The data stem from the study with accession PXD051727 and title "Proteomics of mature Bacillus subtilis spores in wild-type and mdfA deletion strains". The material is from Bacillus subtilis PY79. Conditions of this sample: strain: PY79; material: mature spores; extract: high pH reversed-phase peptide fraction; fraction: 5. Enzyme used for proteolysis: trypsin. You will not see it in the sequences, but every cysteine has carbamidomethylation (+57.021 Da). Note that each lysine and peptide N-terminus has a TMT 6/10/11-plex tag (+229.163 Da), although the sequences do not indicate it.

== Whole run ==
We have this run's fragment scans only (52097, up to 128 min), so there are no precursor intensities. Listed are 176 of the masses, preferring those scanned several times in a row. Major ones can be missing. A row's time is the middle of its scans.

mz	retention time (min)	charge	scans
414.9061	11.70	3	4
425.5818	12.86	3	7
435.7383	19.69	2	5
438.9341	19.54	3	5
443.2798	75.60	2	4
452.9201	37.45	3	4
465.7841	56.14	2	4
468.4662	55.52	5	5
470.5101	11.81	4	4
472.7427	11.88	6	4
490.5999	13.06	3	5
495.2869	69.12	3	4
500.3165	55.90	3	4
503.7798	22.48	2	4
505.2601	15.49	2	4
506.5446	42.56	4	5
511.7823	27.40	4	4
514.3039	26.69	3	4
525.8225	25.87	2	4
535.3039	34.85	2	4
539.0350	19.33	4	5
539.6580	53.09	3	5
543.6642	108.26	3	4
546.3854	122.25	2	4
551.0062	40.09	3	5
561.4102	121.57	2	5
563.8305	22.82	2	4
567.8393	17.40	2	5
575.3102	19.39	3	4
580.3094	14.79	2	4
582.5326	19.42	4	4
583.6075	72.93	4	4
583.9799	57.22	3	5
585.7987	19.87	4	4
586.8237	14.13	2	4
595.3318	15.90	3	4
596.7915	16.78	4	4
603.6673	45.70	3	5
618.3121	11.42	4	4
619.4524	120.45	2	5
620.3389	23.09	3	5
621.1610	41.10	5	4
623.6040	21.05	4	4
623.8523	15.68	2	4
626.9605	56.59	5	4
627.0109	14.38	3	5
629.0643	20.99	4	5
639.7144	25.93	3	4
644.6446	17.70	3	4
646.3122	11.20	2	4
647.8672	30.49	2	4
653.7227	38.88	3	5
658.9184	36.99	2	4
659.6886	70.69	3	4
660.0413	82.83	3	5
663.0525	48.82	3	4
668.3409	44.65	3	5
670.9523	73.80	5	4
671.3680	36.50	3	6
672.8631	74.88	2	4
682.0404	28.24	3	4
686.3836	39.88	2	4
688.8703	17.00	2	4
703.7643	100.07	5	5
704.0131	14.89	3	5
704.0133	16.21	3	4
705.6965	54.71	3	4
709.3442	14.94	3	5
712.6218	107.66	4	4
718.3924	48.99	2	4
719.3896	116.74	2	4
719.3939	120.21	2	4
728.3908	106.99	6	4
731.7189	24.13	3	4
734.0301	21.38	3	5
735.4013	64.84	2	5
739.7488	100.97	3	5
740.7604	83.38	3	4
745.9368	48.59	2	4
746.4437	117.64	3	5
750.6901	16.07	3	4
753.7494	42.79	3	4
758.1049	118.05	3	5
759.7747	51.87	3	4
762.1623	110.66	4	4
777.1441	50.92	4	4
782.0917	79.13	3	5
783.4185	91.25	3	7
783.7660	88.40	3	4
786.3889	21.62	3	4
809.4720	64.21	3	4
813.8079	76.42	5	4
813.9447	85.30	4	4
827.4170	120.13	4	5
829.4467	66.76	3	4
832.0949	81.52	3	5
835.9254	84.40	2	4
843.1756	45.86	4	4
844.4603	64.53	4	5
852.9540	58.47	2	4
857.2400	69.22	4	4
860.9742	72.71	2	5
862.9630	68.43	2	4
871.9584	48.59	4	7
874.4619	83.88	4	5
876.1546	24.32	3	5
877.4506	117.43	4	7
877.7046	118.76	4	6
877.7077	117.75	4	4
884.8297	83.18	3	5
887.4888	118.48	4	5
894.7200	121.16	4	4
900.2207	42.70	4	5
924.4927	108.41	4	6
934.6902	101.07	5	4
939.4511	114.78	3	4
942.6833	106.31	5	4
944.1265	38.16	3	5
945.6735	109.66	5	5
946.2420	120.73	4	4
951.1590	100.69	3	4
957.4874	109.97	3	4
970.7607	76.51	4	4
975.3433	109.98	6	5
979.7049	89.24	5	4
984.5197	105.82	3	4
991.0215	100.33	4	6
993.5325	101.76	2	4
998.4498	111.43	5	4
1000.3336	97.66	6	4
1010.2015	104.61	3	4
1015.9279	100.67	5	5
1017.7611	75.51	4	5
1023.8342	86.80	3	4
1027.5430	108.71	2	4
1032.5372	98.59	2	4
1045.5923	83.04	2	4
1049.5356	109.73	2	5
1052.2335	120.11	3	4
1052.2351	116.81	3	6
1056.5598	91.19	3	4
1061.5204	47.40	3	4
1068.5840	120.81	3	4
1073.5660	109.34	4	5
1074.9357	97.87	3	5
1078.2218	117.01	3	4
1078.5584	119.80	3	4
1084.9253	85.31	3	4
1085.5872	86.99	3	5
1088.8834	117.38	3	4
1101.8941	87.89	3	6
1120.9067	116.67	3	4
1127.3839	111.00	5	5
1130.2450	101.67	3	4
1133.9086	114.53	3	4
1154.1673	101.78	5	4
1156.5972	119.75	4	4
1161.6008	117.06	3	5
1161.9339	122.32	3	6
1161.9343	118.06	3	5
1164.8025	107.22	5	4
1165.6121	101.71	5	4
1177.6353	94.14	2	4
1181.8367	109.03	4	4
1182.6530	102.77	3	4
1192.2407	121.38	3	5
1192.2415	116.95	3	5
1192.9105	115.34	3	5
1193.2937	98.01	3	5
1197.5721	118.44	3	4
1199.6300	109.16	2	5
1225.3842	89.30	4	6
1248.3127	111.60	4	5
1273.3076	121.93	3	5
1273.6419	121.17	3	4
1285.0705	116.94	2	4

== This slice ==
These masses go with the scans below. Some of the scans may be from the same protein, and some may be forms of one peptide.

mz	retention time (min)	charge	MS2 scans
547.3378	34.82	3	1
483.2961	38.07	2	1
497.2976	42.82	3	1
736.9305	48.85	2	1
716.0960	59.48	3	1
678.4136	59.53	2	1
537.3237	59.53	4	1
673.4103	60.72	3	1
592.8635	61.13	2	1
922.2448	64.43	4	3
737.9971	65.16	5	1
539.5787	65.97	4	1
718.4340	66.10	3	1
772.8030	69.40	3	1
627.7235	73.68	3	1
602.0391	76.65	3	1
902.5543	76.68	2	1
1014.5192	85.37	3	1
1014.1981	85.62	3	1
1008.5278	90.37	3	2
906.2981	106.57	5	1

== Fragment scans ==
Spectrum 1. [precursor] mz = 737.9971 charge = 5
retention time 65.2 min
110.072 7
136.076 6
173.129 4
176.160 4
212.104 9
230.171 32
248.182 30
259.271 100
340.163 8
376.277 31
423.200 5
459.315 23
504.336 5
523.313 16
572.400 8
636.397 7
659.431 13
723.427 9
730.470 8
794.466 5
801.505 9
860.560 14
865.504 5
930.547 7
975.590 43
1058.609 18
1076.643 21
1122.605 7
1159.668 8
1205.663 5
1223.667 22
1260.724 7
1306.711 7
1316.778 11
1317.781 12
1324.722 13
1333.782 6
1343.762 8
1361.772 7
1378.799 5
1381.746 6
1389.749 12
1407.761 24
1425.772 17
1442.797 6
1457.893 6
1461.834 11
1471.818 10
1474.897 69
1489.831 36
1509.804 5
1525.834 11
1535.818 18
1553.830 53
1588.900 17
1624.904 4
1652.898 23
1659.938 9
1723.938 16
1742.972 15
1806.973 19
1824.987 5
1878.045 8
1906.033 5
Peptide matches:
1. SSVKDTM[+15.9949]TTQVATVSPNQTIQEAASLM[+15.9949]K (0.99)
From: CBS domain-containing protein YhcV (yhcV, P54606)
Fragment matches: 1553.830 [b10], 975.590 [b5], 1489.831 [b10-CH4SO], 230.171 [cleaved tag], 376.277 [y1], 1407.761 [b9-H2O], 1652.898 [b11], 459.315 [y2-CH4SO], 1223.667 [b7], 1076.643 [b6], 1806.973 [b13-H2O], 1535.818 [b10-H2O], 1058.609 [y8-CH4SO], 1425.772 [b9], 1588.900 [b11-CH4SO], 1723.938 [b12], 523.313 [y2], 860.560 [b4], 659.431 [y4-CH4SO], 1324.722 [b8], 1525.834 [a10], 212.104 [int PN], 801.505 [y6-CH4SO], 1659.938 [b12-CH4SO], 723.427 [y4], 730.470 [y5-CH4SO], 1159.668 [b7-CH4SO], 572.400 [y3-CH4SO], 340.163 [int PNQ], 1122.605 [y8], 636.397 [y3], 1260.724 [b8-CH4SO], 1306.711 [b8-H2O], 1361.772 [b9-CH4SO], 930.547 [y7-CH4SO], 1906.033 [b14-H2O], 1205.663 [b7-H2O], 1824.987 [b13], 865.504 [y6], 794.466 [y5], 1624.904 [a11]

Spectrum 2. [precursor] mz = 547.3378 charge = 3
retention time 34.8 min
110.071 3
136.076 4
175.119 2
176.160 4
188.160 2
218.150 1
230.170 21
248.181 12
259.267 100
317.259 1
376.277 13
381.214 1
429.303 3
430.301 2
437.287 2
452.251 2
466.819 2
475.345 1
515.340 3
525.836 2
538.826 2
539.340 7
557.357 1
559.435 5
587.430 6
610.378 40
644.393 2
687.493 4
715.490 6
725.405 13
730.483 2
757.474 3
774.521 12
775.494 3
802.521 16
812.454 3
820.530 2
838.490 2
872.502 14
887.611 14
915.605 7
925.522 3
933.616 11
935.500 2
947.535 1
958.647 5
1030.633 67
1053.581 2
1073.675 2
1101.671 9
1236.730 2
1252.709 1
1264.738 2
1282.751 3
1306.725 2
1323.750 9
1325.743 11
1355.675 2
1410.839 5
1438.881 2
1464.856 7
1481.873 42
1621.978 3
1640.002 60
Peptide matches:
1. KQSLN[+0.9840]AYK (0.99)
From: N-acetyl-alpha-D-glucosaminyl L-malate deacetylase 1 (bshB1, P42981)
Fragment matches: 1030.633 [b5], 1640.002 [precursor], 610.378 [y3], 230.170 [cleaved tag], 802.521 [b3], 887.611 [a4], 376.277 [y1], 725.405 [y4], 774.521 [a3], 1101.671 [b6], 539.340 [y2], 915.605 [b4], 715.490 [b2], 587.430 [b1], 559.435 [a1], 687.493 [a2], 136.076 [immonium Y], 925.522 [y6], 1264.738 [b7], 838.490 [y5], 1236.730 [a7], 1053.581 [y7], 1073.675 [a6]

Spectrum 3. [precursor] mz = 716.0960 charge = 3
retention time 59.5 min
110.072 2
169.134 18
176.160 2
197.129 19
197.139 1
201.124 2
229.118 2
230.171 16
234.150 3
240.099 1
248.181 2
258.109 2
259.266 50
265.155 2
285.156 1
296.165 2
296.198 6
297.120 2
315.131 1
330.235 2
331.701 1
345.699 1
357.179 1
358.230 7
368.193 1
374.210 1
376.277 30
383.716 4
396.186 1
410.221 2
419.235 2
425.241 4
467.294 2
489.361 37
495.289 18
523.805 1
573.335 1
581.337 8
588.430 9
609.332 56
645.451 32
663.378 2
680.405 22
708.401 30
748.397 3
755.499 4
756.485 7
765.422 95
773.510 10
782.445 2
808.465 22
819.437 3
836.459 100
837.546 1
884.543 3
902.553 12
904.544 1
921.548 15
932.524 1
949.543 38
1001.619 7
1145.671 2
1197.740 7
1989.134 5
Peptide matches:
1. QHNVGAIPVVEQGVLK (0.99)
From: CBS domain-containing protein YhcV (yhcV, P54606)
Fragment matches: 836.459 [b6], 765.422 [b5], 609.332 [b3], 949.543 [b7], 489.361 [y2], 645.451 [y4], 708.401 [b4], 376.277 [y1], 808.465 [a6], 680.405 [a4], 197.129 [int PV], 169.134 [int PV-CO], 495.289 [b2], 230.171 [cleaved tag], 921.548 [a7], 902.553 [y6], 773.510 [y5], 588.430 [y3], 581.337 [a3], 756.485 [y5-NH3], 1197.740 [y9], 358.230 [b1], 1001.619 [y7], 296.198 [int PVV], 425.241 [int PVVE], 748.397 [b5-NH3], 884.543 [y6-H2O], 819.437 [b6-NH3], 229.118 [int VE], 467.294 [a2], 410.221 [b6-NH3^2], 297.120 [int EQG-H2O], 1145.671 [b9], 330.235 [a1], 296.165 [b3-H2O^2], 201.124 [int VE-CO], 258.109 [int EQ], 110.072 [immonium H], 285.156 [int QGV], 240.099 [int EQ-H2O], 357.179 [int VEQ], 315.131 [int EQG], 932.524 [b7-NH3], 573.335 [b9^2], 374.210 [b5-H2O^2], 523.805 [b8^2], 345.699 [b4-H2O^2]

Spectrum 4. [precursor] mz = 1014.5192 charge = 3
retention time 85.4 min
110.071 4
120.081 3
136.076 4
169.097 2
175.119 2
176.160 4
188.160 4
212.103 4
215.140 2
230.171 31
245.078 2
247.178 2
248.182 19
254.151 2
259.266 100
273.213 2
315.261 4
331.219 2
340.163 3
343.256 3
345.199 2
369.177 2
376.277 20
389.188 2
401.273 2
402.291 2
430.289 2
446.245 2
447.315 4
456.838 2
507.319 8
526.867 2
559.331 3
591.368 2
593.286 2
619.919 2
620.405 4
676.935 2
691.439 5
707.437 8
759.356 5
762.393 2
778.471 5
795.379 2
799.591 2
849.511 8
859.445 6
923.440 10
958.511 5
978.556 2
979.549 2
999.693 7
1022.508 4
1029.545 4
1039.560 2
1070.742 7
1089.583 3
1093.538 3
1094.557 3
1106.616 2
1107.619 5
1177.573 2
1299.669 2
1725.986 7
Peptide matches:
1. DTM[+15.9949]TTQVATVSPN[+0.9840]Q[+0.9840]TIQEAASLMK (0.50)
2. DTM[+15.9949]TTQVATVSPN[+0.9840]QTIQEAASLMK selected as M+1 (0.30)
3. DTM[+15.9949]TTQVATVSPNQ[+0.9840]TIQEAASLMK selected as M+1 (0.10)
A deamidated peptide is hard to tell from a heavier isotope of the unmodified one.
From: CBS domain-containing protein YhcV (yhcV, P54606)
Fragment matches (top candidate): 230.171 [cleaved tag], 376.277 [y1], 923.440 [b6], 849.511 [y6], 507.319 [y2], 707.437 [y4], 859.445 [b6-CH4SO], 778.471 [y5], 958.511 [b7-CH4SO], 1022.508 [b7], 1029.545 [b8-CH4SO], 620.405 [y3], 1089.583 [y8-NH3], 1093.538 [b8], 1106.616 [y8], 593.286 [b3], 345.199 [b1], 795.379 [b5], 978.556 [y7], 446.245 [b2], 1177.573 [b9-NH3]

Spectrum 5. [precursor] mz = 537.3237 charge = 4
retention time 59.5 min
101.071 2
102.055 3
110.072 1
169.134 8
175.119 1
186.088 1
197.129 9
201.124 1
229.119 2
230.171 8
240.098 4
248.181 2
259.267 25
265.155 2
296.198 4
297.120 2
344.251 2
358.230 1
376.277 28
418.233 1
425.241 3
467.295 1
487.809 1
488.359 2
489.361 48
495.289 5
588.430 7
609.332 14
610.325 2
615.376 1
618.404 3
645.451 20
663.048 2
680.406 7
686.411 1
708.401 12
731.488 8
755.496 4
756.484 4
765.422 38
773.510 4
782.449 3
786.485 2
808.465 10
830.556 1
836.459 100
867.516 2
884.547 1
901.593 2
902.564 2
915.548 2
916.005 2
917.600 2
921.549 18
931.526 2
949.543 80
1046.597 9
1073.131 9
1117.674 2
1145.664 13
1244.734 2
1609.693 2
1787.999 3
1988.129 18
Same neutral mass as scan 3, in a different charge state and at about the same time. The peaks in common include that scan's b6, b7, b9, y1, y2, y3, y4 and y5.
Peptide matches:
1. QHNVGAIPVVEQGVLK (0.99)
From: CBS domain-containing protein YhcV (yhcV, P54606)
Fragment matches: 836.459 [b6], 949.543 [b7], 489.361 [y2], 765.422 [b5], 376.277 [y1], 645.451 [y4], 921.549 [a7], 609.332 [b3], 1145.664 [b9], 708.401 [b4], 808.465 [a6], 1046.597 [b8], 197.129 [int PV], 230.171 [cleaved tag], 169.134 [int PV-CO], 680.406 [a4], 588.430 [y3], 495.289 [b2], 296.198 [int PVV], 756.484 [y5-NH3], 773.510 [y5], 425.241 [int PVVE], 102.055 [immonium E], 1117.674 [a9], 1244.734 [b10], 931.526 [b7-H2O], 229.119 [int VE], 101.071 [immonium Q], 610.325 [int PVVEQG], 358.230 [b1], 110.072 [immonium H], 201.124 [int VE-CO], 186.088 [int QG], 884.547 [y6-H2O], 467.295 [a2]

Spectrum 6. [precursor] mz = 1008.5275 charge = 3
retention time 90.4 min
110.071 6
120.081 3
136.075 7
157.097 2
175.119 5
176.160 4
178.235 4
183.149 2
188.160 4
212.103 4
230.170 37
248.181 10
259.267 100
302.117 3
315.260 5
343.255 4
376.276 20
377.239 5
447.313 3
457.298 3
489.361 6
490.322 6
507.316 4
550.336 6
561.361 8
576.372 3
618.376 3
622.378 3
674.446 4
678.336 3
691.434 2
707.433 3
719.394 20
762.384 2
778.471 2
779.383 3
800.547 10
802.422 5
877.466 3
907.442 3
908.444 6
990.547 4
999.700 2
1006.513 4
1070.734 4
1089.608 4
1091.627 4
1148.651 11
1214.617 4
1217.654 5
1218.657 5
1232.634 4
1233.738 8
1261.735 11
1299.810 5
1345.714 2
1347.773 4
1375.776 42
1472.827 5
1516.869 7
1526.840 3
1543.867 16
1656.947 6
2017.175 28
Peptide matches:
1. DTMTTQVATVSPNQTIQEAASLMK (0.90)
From: CBS domain-containing protein YhcV (yhcV, P54606)
Fragment matches: 230.170 [cleaved tag], 376.276 [y1], 507.316 [y2], 1006.513 [b7], 907.442 [b6], 707.433 [y4], 678.336 [b4], 779.383 [b5], 778.471 [y5]

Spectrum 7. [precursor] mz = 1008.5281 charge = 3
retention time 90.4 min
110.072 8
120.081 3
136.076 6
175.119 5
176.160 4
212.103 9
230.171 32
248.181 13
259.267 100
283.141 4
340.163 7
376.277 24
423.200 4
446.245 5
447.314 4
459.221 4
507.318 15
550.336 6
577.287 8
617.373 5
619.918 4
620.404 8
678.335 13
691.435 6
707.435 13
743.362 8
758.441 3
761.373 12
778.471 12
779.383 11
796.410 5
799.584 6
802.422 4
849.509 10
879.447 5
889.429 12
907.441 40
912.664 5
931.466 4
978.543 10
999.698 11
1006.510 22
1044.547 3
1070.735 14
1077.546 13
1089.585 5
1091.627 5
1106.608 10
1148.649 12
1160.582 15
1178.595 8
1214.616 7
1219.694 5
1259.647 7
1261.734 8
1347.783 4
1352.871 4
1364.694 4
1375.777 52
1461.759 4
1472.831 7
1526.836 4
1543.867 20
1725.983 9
Same precursor as scan 6 and at about the same time. Shared peaks include that scan's b4, b5, b6, b7, y1, y2, y4 and y5.
Peptide matches:
1. DTMTTQVATVSPNQTIQEAASLMK (0.99)
From: CBS domain-containing protein YhcV (yhcV, P54606)
Fragment matches: 907.441 [b6], 230.171 [cleaved tag], 376.277 [y1], 1006.510 [b7], 507.318 [y2], 1160.582 [b9-H2O], 1077.546 [b8], 707.435 [y4], 678.335 [b4], 778.471 [y5], 761.373 [b5-H2O], 889.429 [b6-H2O], 779.383 [b5], 849.509 [y6], 1106.608 [y8], 978.543 [y7], 212.103 [int PN], 1178.595 [b9], 577.287 [b3], 620.404 [y3], 1259.647 [b10-H2O], 340.163 [int PNQ], 1089.585 [y8-NH3], 879.447 [a6], 446.245 [b2], 1219.694 [y9], 1461.759 [b12], 1364.694 [b11]

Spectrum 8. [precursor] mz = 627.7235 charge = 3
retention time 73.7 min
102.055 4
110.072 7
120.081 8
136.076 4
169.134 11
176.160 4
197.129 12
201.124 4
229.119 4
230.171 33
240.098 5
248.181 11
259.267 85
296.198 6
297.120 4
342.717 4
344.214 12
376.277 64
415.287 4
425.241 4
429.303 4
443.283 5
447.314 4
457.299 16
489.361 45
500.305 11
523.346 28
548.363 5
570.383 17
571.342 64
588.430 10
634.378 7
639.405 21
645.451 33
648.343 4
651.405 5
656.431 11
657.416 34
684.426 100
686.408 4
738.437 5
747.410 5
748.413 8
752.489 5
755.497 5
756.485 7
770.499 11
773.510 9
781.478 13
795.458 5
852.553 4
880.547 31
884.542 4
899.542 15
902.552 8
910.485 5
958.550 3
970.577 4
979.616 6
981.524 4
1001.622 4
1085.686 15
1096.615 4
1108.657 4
Relative to scan 5, this peptide measures about 265.12 Da lighter. Recurring here: scan 5's y1, y2, y3, y4 and y5. Moved by the same mass: scan 5's b3 to 344.214 (b1 here), b4 to 443.283 (b2 here), b5 to 500.305 (b3 here), b6 to 571.342 (b4 here), b7 to 684.426 (b5 here).
Peptide matches:
1. NVGAIPVVEQGVLK (0.99)
From: CBS domain-containing protein YhcV (yhcV, P54606)
Fragment matches: 684.426 [b5], 571.342 [b4], 376.277 [y1], 489.361 [y2], 230.171 [cleaved tag], 645.451 [y4], 880.547 [b7], 781.478 [b6], 197.129 [int PV], 344.214 [b1], 656.431 [a5], 500.305 [b3], 169.134 [int PV-CO], 588.430 [y3], 773.510 [y5], 902.552 [y6], 756.485 [y5-NH3], 979.616 [b8], 296.198 [int PVV], 443.283 [b2], 852.553 [a7], 884.542 [y6-H2O], 102.055 [immonium E], 229.119 [int VE], 425.241 [int PVVE], 415.287 [a2], 1108.657 [b9], 1001.622 [y7], 201.124 [int VE-CO]

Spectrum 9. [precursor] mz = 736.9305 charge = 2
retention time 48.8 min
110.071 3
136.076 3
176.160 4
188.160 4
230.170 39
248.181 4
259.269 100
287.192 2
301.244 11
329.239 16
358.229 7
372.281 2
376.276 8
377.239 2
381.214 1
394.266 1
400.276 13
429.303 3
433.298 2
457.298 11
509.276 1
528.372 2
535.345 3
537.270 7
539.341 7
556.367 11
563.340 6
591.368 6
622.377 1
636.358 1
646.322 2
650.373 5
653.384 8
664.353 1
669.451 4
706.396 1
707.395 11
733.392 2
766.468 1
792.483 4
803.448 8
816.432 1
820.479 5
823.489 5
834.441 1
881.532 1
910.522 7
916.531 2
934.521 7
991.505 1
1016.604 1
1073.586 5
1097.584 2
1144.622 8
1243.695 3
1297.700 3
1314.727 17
Peptide matches:
1. VAYSGINYK (0.99)
From: Putative quinone oxidoreductase YhfP (yhfP, O07615)
Fragment matches: 230.170 [cleaved tag], 329.239 [b1], 400.276 [b2], 301.244 [a1], 707.395 [b5], 376.276 [y1], 653.384 [y3], 1144.622 [y8], 539.341 [y2], 934.521 [b7], 910.522 [y6], 563.340 [b3], 650.373 [b4], 823.489 [y5], 820.479 [b6], 1073.586 [y7], 792.483 [a6], 535.345 [a3], 136.076 [immonium Y], 372.281 [a2], 1097.584 [b8], 766.468 [y4], 636.358 [y3-NH3], 622.377 [a4]

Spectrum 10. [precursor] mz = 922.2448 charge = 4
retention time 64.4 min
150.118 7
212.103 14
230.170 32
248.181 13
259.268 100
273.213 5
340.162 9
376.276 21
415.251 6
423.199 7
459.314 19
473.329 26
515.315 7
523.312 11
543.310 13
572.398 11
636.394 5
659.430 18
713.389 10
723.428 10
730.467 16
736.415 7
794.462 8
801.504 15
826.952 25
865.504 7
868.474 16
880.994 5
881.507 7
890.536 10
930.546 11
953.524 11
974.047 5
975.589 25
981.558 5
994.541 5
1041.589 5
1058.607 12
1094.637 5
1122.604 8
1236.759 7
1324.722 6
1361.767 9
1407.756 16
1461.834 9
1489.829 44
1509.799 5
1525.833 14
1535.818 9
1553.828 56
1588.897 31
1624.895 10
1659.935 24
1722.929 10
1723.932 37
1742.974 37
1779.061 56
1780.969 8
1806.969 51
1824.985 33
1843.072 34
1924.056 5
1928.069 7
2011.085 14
Same neutral mass as scan 1, in a different charge state. The peaks in common include scan 1's b13, y1, y2, y3, y4, y5, y6 and y8.
Peptide matches:
1. SSVKDTM[+15.9949]TTQVATVSPNQTIQEAASLM[+15.9949]K (0.99)
From: CBS domain-containing protein YhcV (yhcV, P54606)
Fragment matches: 1553.828 [b10], 1806.969 [b13-H2O], 1489.829 [b10-CH4SO], 1723.932 [b12], 1824.985 [b13], 230.170 [cleaved tag], 1588.897 [b11-CH4SO], 826.952 [b11^2], 975.589 [b5], 1659.935 [b12-CH4SO], 376.276 [y1], 459.314 [y2-CH4SO], 659.430 [y4-CH4SO], 1407.756 [b9-H2O], 730.467 [y5-CH4SO], 801.504 [y6-CH4SO], 1525.833 [a10], 2011.085 [b15], 1058.607 [y8-CH4SO], 523.312 [y2], 930.546 [y7-CH4SO], 572.398 [y3-CH4SO], 953.524 [b14-H2O^2], 713.389 [b9^2], 723.428 [y4], 1535.818 [b10-H2O], 340.162 [int PNQ], 1361.767 [b9-CH4SO], 794.462 [y5], 1122.604 [y8], 865.504 [y6], 1324.722 [b8], 636.394 [y3], 1924.056 [b14], 994.541 [y7]

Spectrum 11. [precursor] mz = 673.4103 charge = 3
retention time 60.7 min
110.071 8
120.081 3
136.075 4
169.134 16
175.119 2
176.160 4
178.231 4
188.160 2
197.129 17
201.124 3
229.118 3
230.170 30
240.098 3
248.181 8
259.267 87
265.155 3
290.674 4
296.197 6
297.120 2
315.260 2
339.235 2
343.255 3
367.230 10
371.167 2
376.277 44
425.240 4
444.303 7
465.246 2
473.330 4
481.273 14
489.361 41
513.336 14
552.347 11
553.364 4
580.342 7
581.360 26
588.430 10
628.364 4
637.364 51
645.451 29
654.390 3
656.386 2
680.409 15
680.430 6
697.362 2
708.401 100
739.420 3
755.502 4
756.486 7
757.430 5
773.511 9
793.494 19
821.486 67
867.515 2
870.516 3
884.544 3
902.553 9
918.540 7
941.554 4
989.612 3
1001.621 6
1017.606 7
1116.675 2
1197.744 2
Against scan 5, the neutral mass is about 128.06 Da lighter. The peaks in common include scan 5's y1, y2, y3, y4 and y5. Moved by the same mass: scan 5's b2 to 367.230 (b1 here), b3 to 481.273 (b2 here), b4 to 580.342 (b3 here), b5 to 637.364 (b4 here), b6 to 708.401 (b5 here).
Peptide matches:
1. HNVGAIPVVEQGVLK (0.99)
From: CBS domain-containing protein YhcV (yhcV, P54606)
Fragment matches: 708.401 [b5], 821.486 [b6], 637.364 [b4], 376.277 [y1], 489.361 [y2], 230.170 [cleaved tag], 645.451 [y4], 793.494 [a6], 197.129 [int PV], 169.134 [int PV-CO], 680.409 [a5], 481.273 [b2], 552.347 [a3], 588.430 [y3], 367.230 [b1], 902.553 [y6], 773.511 [y5], 110.071 [immonium H], 580.342 [b3], 1017.606 [b8], 756.486 [y5-NH3], 918.540 [b7], 1001.621 [y7], 296.197 [int PVV], 425.240 [int PVVE], 290.674 [b3^2], 884.544 [y6-H2O], 989.612 [a8], 229.118 [int VE], 201.124 [int VE-CO], 1116.675 [b9], 1197.744 [y9], 339.235 [a1]

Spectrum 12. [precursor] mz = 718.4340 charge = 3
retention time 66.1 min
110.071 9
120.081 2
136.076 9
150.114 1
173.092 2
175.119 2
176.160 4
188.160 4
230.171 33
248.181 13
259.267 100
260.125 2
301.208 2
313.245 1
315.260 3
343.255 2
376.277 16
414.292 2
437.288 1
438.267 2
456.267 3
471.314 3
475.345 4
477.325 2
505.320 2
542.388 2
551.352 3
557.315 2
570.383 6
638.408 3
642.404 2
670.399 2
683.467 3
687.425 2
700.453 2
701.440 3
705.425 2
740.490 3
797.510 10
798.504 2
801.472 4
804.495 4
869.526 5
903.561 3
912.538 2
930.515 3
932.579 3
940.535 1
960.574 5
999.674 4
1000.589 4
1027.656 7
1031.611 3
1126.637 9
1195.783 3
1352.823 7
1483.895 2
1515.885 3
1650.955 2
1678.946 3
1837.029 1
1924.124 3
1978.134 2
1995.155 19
Peptide matches:
1. AHIPGVVHIPLGEVEK (0.90)
From: Putative sulfur carrier protein YrkF (yrkF, P54433)
Fragment matches: 230.171 [cleaved tag], 376.277 [y1], 110.071 [immonium H], 1000.589 [y7], 804.495 [b6], 903.561 [b7], 551.352 [b3], 301.208 [b1], 705.425 [b5], 438.267 [b2], 505.320 [y2]

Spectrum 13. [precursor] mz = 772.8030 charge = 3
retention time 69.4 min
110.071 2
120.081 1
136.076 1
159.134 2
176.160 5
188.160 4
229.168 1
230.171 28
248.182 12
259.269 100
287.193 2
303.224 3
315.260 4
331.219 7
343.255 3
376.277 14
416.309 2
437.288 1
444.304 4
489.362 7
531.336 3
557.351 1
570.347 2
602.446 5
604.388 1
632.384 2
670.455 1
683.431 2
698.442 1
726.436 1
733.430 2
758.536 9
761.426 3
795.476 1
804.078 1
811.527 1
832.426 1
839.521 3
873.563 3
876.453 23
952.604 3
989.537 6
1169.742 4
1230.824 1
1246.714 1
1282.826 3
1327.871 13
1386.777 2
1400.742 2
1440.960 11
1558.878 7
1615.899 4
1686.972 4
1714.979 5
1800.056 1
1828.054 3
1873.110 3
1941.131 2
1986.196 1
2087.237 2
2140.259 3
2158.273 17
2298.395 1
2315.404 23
Peptide matches:
1. TISTEDLPKDGVLIK (0.99)
From: Putative quinone oxidoreductase YhfP (yhfP, O07615)
Fragment matches: 230.171 [cleaved tag], 876.453 [b6], 376.277 [y1], 1327.871 [y8], 1440.960 [y9], 758.536 [y5], 489.362 [y2], 331.219 [b1], 1558.878 [b10], 989.537 [b7], 602.446 [y3], 1714.979 [b12], 1686.972 [a12], 444.304 [b2], 1615.899 [b11], 873.563 [y6], 1828.054 [b13], 839.521 [int PKDGVL], 761.426 [b5], 303.224 [a1], 531.336 [b3], 1873.110 [y13], 570.347 [int PKD], 416.309 [a2], 1941.131 [b14], 632.384 [b4], 683.431 [int DLPK], 733.430 [a5], 1230.824 [y7], 726.436 [int PKDGV], 1986.196 [y14], 604.388 [a4], 437.288 [y6^2], 1800.056 [a13]

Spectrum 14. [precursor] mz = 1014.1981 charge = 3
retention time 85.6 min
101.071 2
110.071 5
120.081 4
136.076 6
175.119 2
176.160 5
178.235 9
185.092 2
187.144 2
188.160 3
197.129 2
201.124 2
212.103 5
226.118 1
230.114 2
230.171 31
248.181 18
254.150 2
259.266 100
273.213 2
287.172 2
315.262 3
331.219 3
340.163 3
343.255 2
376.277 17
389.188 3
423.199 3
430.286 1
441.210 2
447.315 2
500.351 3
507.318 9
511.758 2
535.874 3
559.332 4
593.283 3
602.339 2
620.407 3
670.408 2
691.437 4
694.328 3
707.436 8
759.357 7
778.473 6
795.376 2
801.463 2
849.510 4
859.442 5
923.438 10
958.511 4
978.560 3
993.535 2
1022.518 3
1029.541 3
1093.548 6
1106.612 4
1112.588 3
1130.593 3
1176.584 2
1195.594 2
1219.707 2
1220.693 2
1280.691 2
Peptide matches:
1. DTM[+15.9949]TTQVATVSPNQTIQEAASLMK selected as M+1 (0.95)
From: CBS domain-containing protein YhcV (yhcV, P54606)
Fragment matches: 230.171 [cleaved tag], 376.277 [y1], 923.438 [b6], 507.318 [y2], 707.436 [y4], 778.473 [y5], 1093.548 [b8], 212.103 [int AAS-H2O], 859.442 [b6-CH4SO], 849.510 [y6], 958.511 [b7-CH4SO], 1106.612 [y8], 340.163 [int PNQ], 694.328 [b4], 620.407 [y3], 978.560 [y7], 1029.541 [b8-CH4SO], 1130.593 [b9-CH4SO], 593.283 [b3], 1176.584 [b9-H2O], 1219.707 [y9], 795.376 [b5], 230.114 [int AAS], 441.210 [int PNQT], 101.071 [immonium Q]

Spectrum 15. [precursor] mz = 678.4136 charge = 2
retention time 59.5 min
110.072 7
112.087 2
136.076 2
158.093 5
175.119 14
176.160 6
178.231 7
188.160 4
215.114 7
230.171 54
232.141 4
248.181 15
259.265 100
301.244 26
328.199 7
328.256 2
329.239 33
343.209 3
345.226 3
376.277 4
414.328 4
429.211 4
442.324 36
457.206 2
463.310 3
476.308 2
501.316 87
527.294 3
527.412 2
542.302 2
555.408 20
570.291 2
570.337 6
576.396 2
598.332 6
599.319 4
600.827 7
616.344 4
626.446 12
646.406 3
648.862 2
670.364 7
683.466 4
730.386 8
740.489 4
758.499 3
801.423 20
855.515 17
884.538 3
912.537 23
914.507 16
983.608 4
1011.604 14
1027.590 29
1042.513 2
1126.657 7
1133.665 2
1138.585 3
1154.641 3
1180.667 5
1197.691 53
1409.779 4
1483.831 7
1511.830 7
Peptide matches:
1. VLIAGGN[+0.9840]GVIGR (0.99)
From: Uncharacterized protein YtbQ (ytbQ, P53560)
Fragment matches: 501.316 [y5], 230.171 [cleaved tag], 442.324 [b2], 329.239 [b1], 1027.590 [y11], 301.244 [a1], 912.537 [b8], 555.408 [b3], 801.423 [y9], 855.515 [b7], 914.507 [y10], 1011.604 [b9], 175.119 [y1], 626.446 [b4], 730.386 [y8], 328.199 [y3-NH3], 215.114 [y2-NH3], 158.093 [y1-NH3], 616.344 [y6], 983.608 [a9], 683.466 [b5], 599.319 [y6-NH3], 414.328 [a2], 740.489 [b6], 232.141 [y2], 345.226 [y3], 884.538 [a8], 527.412 [a3], 112.087 [immonium R-NH3]

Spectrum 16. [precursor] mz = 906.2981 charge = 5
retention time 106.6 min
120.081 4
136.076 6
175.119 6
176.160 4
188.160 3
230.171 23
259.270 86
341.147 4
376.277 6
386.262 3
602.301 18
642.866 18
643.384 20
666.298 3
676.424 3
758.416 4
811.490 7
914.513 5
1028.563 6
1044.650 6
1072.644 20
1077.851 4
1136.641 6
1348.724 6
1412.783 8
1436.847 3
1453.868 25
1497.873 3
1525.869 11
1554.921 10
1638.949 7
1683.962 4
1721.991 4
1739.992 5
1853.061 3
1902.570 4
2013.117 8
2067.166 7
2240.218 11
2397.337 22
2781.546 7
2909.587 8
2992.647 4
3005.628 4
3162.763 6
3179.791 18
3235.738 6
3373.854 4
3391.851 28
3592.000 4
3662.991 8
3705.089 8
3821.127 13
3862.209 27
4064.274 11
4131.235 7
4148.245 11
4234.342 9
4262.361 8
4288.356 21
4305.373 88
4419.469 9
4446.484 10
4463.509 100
Peptide matches:
1. M[+15.9949]SSDLKPDQLLTIVDREVSLEETPGALKDILQNR (0.90)
From: Putative quinone oxidoreductase YhfP (yhfP, O07615)
Fragment matches: 3391.851 [y28], 3862.209 [y30], 1453.868 [y11], 230.171 [cleaved tag], 2397.337 [y19], 643.384 [y5], 1072.644 [b6-CH4SO], 3179.791 [y26], 602.301 [b4-CH4SO], 3821.127 [b29-CH4SO], 4064.274 [y32], 1525.869 [b10-CH4SO], 1554.921 [y12], 2909.587 [b22-CH4SO], 1412.783 [b9-CH4SO], 2013.117 [y16], 1638.949 [b11-CH4SO], 811.490 [int PGALKD], 2067.166 [y33-H2O^2], 3162.763 [y26-NH3], 1136.641 [b6], 3235.738 [b26-CH4SO], 175.119 [y1], 1348.724 [b8], 1739.992 [b12-CH4SO], 3373.854 [y28-H2O], 758.416 [y6], 1683.962 [y13], 341.147 [int PDQ], 1436.847 [y11-NH3], 666.298 [b4]

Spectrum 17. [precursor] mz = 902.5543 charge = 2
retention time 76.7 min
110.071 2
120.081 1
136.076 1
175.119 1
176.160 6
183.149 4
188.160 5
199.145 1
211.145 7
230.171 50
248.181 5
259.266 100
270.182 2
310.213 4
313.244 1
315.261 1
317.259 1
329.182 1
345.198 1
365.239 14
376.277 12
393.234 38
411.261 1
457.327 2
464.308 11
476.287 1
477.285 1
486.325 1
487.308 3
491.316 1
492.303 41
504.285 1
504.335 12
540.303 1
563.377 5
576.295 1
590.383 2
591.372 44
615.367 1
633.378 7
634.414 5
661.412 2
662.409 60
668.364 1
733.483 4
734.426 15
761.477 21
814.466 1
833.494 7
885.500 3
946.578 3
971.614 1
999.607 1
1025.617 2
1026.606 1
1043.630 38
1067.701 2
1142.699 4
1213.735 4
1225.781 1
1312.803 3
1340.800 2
Peptide matches:
1. YVVAVPLVTEQK (0.99)
From: Inosose isomerase (iolI, P42419)
Fragment matches: 662.409 [b4], 230.171 [cleaved tag], 591.372 [b3], 492.303 [b2], 1043.630 [y7], 393.234 [b1], 761.477 [b5], 734.426 [y4], 365.239 [a1], 504.335 [y2], 376.277 [y1], 464.308 [a2], 833.494 [y5], 633.378 [y3], 211.145 [int PL], 563.377 [a3], 634.414 [a4], 310.213 [int VPL], 1213.735 [y9], 733.483 [a5], 1142.699 [y8], 183.149 [int PL-CO], 487.308 [y2-NH3], 1312.803 [y10], 946.578 [y6], 1025.617 [y7-H2O], 270.182 [int VVA], 136.076 [immonium Y], 411.261 [int PLVT], 971.614 [b7], 1026.606 [y7-NH3], 540.303 [int PLVTE], 668.364 [int PLVTEQ], 199.145 [int VV], 486.325 [y2-H2O], 615.367 [y3-H2O]

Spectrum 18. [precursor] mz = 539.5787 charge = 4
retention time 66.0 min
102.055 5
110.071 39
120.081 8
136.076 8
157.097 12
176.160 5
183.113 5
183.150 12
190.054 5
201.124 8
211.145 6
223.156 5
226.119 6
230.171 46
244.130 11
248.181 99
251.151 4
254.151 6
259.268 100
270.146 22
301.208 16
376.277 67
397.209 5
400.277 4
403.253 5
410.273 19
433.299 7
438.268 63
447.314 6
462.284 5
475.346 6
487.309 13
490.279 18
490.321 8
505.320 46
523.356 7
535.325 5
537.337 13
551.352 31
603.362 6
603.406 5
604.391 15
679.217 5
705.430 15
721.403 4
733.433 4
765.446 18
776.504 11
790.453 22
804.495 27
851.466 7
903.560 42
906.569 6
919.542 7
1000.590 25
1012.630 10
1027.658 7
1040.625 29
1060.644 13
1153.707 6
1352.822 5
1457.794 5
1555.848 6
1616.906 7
Peptide matches:
1. AHIPGVVHIPLGEVEK selected as M+2 (0.99)
From: Putative sulfur carrier protein YrkF (yrkF, P54433)
Fragment matches: 376.277 [y1], 438.268 [b2], 230.171 [cleaved tag], 505.320 [y2], 903.560 [b7], 110.071 [immonium H], 551.352 [b3], 1040.625 [b8], 804.495 [b6], 1000.590 [y7], 790.453 [y5], 410.273 [a2], 490.279 [int PGVVH], 301.208 [b1], 705.430 [b5], 604.391 [y3], 487.309 [y2-H2O], 183.150 [int IP-CO], 157.097 [int GV], 776.504 [a6], 1012.630 [a8], 523.356 [a3], 603.362 [int PGVVHI], 211.145 [int IP], 1153.707 [b9], 254.151 [int PGV], 397.209 [int PLGE], 223.156 [int HI-CO], 102.055 [immonium E], 251.151 [int HI], 733.433 [y4]

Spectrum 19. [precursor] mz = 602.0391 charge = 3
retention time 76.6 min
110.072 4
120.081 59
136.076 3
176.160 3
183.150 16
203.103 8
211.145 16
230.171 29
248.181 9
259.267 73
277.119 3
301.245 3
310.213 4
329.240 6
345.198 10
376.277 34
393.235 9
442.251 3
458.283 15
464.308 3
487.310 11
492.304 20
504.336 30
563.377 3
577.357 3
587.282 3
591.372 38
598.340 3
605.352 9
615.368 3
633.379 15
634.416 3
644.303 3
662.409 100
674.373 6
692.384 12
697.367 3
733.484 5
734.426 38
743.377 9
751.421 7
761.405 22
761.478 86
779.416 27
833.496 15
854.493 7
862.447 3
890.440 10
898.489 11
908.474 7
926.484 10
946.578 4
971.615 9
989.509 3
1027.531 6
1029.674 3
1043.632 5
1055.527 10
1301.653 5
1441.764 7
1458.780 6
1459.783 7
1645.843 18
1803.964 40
Same neutral mass as scan 17, at another charge and at about the same time. The peaks in common include scan 17's b7, y1, y2, y3, y4, y5, y6 and y7.
Peptide matches:
1. YVVAVPLVTEQK (0.99)
From: Inosose isomerase (iolI, P42419)
Fragment matches: 662.409 [b4], 761.478 [b5], 734.426 [y4], 591.372 [b3], 376.277 [y1], 504.336 [y2], 230.171 [cleaved tag], 492.304 [b2], 211.145 [int PL], 183.150 [int PL-CO], 633.379 [y3], 833.496 [y5], 487.310 [y2-NH3], 971.615 [b7], 393.235 [b1], 1043.632 [y7], 733.484 [a5], 946.578 [y6], 310.213 [int VPL], 464.308 [a2], 615.368 [y3-H2O], 634.416 [a4], 136.076 [immonium Y], 563.377 [a3]

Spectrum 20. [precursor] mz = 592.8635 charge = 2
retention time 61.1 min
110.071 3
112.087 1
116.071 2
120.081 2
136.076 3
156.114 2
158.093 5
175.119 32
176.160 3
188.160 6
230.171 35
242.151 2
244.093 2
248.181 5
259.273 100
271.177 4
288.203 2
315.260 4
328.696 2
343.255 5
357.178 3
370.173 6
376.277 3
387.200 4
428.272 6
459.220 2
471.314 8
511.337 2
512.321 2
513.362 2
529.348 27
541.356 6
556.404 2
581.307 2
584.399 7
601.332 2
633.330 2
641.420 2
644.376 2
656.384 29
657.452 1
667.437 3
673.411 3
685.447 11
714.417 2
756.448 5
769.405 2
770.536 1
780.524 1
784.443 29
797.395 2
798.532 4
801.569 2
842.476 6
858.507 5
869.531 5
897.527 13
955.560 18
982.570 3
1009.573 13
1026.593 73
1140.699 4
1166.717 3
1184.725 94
Peptide matches:
1. IQLTLPDR (0.99)
From: N-acetyl-alpha-D-glucosaminyl L-malate deacetylase 1 (bshB1, P42981)
Fragment matches: 1184.725 [precursor], 230.171 [cleaved tag], 175.119 [y1], 685.447 [b4], 471.314 [b2], 584.399 [b3], 370.173 [y3-NH3], 842.476 [y7], 343.255 [b1], 158.093 [y1-NH3], 798.532 [b5], 315.260 [a1], 387.200 [y3], 667.437 [b4-H2O], 714.417 [y6], 601.332 [y5], 556.404 [a3], 770.536 [a5], 112.087 [immonium R-NH3], 657.452 [a4], 780.524 [b5-H2O]

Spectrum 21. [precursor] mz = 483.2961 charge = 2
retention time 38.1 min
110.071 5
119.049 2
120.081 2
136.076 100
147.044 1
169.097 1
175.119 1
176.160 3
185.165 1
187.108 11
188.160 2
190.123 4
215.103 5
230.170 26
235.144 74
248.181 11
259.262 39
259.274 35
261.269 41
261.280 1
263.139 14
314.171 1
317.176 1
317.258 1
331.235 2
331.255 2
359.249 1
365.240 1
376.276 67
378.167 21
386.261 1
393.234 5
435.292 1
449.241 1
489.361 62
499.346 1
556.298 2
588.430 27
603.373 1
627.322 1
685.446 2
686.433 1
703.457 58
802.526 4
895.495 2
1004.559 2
Peptide matches: none found

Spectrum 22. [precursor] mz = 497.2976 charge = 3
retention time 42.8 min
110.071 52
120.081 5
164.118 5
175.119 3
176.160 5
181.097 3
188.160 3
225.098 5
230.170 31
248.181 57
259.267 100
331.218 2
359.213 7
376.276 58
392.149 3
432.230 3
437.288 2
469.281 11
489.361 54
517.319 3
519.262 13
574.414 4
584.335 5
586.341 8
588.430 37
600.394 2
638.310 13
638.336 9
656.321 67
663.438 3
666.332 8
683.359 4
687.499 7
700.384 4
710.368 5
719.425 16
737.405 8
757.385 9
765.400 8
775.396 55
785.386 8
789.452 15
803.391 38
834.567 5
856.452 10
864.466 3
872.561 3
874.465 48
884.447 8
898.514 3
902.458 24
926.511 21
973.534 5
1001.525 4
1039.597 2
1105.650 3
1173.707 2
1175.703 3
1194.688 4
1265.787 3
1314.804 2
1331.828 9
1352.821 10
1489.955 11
Peptide matches:
1. HSSDFVVIK (0.99)
From: Transcription attenuation protein MtrB (mtrB, P19466)
Fragment matches: 656.321 [b4], 376.276 [y1], 775.396 [a5], 489.361 [y2], 110.071 [immonium H], 874.465 [a6], 803.391 [b5], 588.430 [y3], 230.170 [cleaved tag], 902.458 [b6], 638.310 [b4-H2O], 785.386 [b5-H2O], 884.447 [b6-H2O], 687.499 [y4], 973.534 [a7], 834.567 [y5], 120.081 [immonium F], 1001.525 [b7], 1105.650 [y8-H2O]

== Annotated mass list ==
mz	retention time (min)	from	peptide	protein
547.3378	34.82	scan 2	KQSLN[+0.9840]AYK	bshB1
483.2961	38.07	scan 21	no label	-
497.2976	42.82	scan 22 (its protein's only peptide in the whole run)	HSSDFVVIK	mtrB (rests on one peptide)
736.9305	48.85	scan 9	VAYSGINYK	yhfP
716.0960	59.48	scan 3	QHNVGAIPVVEQGVLK	yhcV
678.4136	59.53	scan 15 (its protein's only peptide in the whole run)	VLIAGGN[+0.9840]GVIGR	ytbQ (rests on one peptide)
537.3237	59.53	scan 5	QHNVGAIPVVEQGVLK	yhcV
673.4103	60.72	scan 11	HNVGAIPVVEQGVLK	yhcV
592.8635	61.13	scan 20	IQLTLPDR	bshB1
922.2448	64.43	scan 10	SSVKDTM[+15.9949]TTQVATVSPNQTIQEAASLM[+15.9949]K	yhcV
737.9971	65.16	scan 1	SSVKDTM[+15.9949]TTQVATVSPNQTIQEAASLM[+15.9949]K	yhcV
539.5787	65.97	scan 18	AHIPGVVHIPLGEVEK selected as M+2	yrkF
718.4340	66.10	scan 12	AHIPGVVHIPLGEVEK	yrkF
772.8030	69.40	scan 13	TISTEDLPKDGVLIK	yhfP
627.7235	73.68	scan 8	NVGAIPVVEQGVLK	yhcV
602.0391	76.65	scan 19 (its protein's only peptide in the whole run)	YVVAVPLVTEQK	iolI (rests on one peptide)
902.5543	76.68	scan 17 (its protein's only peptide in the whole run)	YVVAVPLVTEQK	iolI (rests on one peptide)
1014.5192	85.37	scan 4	DTM[+15.9949]TTQVATVSPN[+0.9840]Q[+0.9840]TIQEAASLMK (uncertain)	yhcV
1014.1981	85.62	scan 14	DTM[+15.9949]TTQVATVSPNQTIQEAASLMK selected as M+1	yhcV
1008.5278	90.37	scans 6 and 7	DTMTTQVATVSPNQTIQEAASLMK	yhcV
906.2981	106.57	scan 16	M[+15.9949]SSDLKPDQLLTIVDREVSLEETPGALKDILQNR	yhfP

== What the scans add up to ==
- Scans 1, 3, 4, 5, 6, 7, 8, 10, 11 and 14: 5 peptides of CBS domain-containing protein YhcV (yhcV, P54606). These scans cover residues 2-45 of its 140 residues.
- Scans 2 and 20: 2 peptides of N-acetyl-alpha-D-glucosaminyl L-malate deacetylase 1 (bshB1, P42981). These scans cover residues 70-77 and 171-178 of its 236 residues.
- Scans 9, 13 and 16: 3 peptides of Putative quinone oxidoreductase YhfP (yhfP, O07615). These scans cover residues 23-46 and 288-321 of its 330 residues.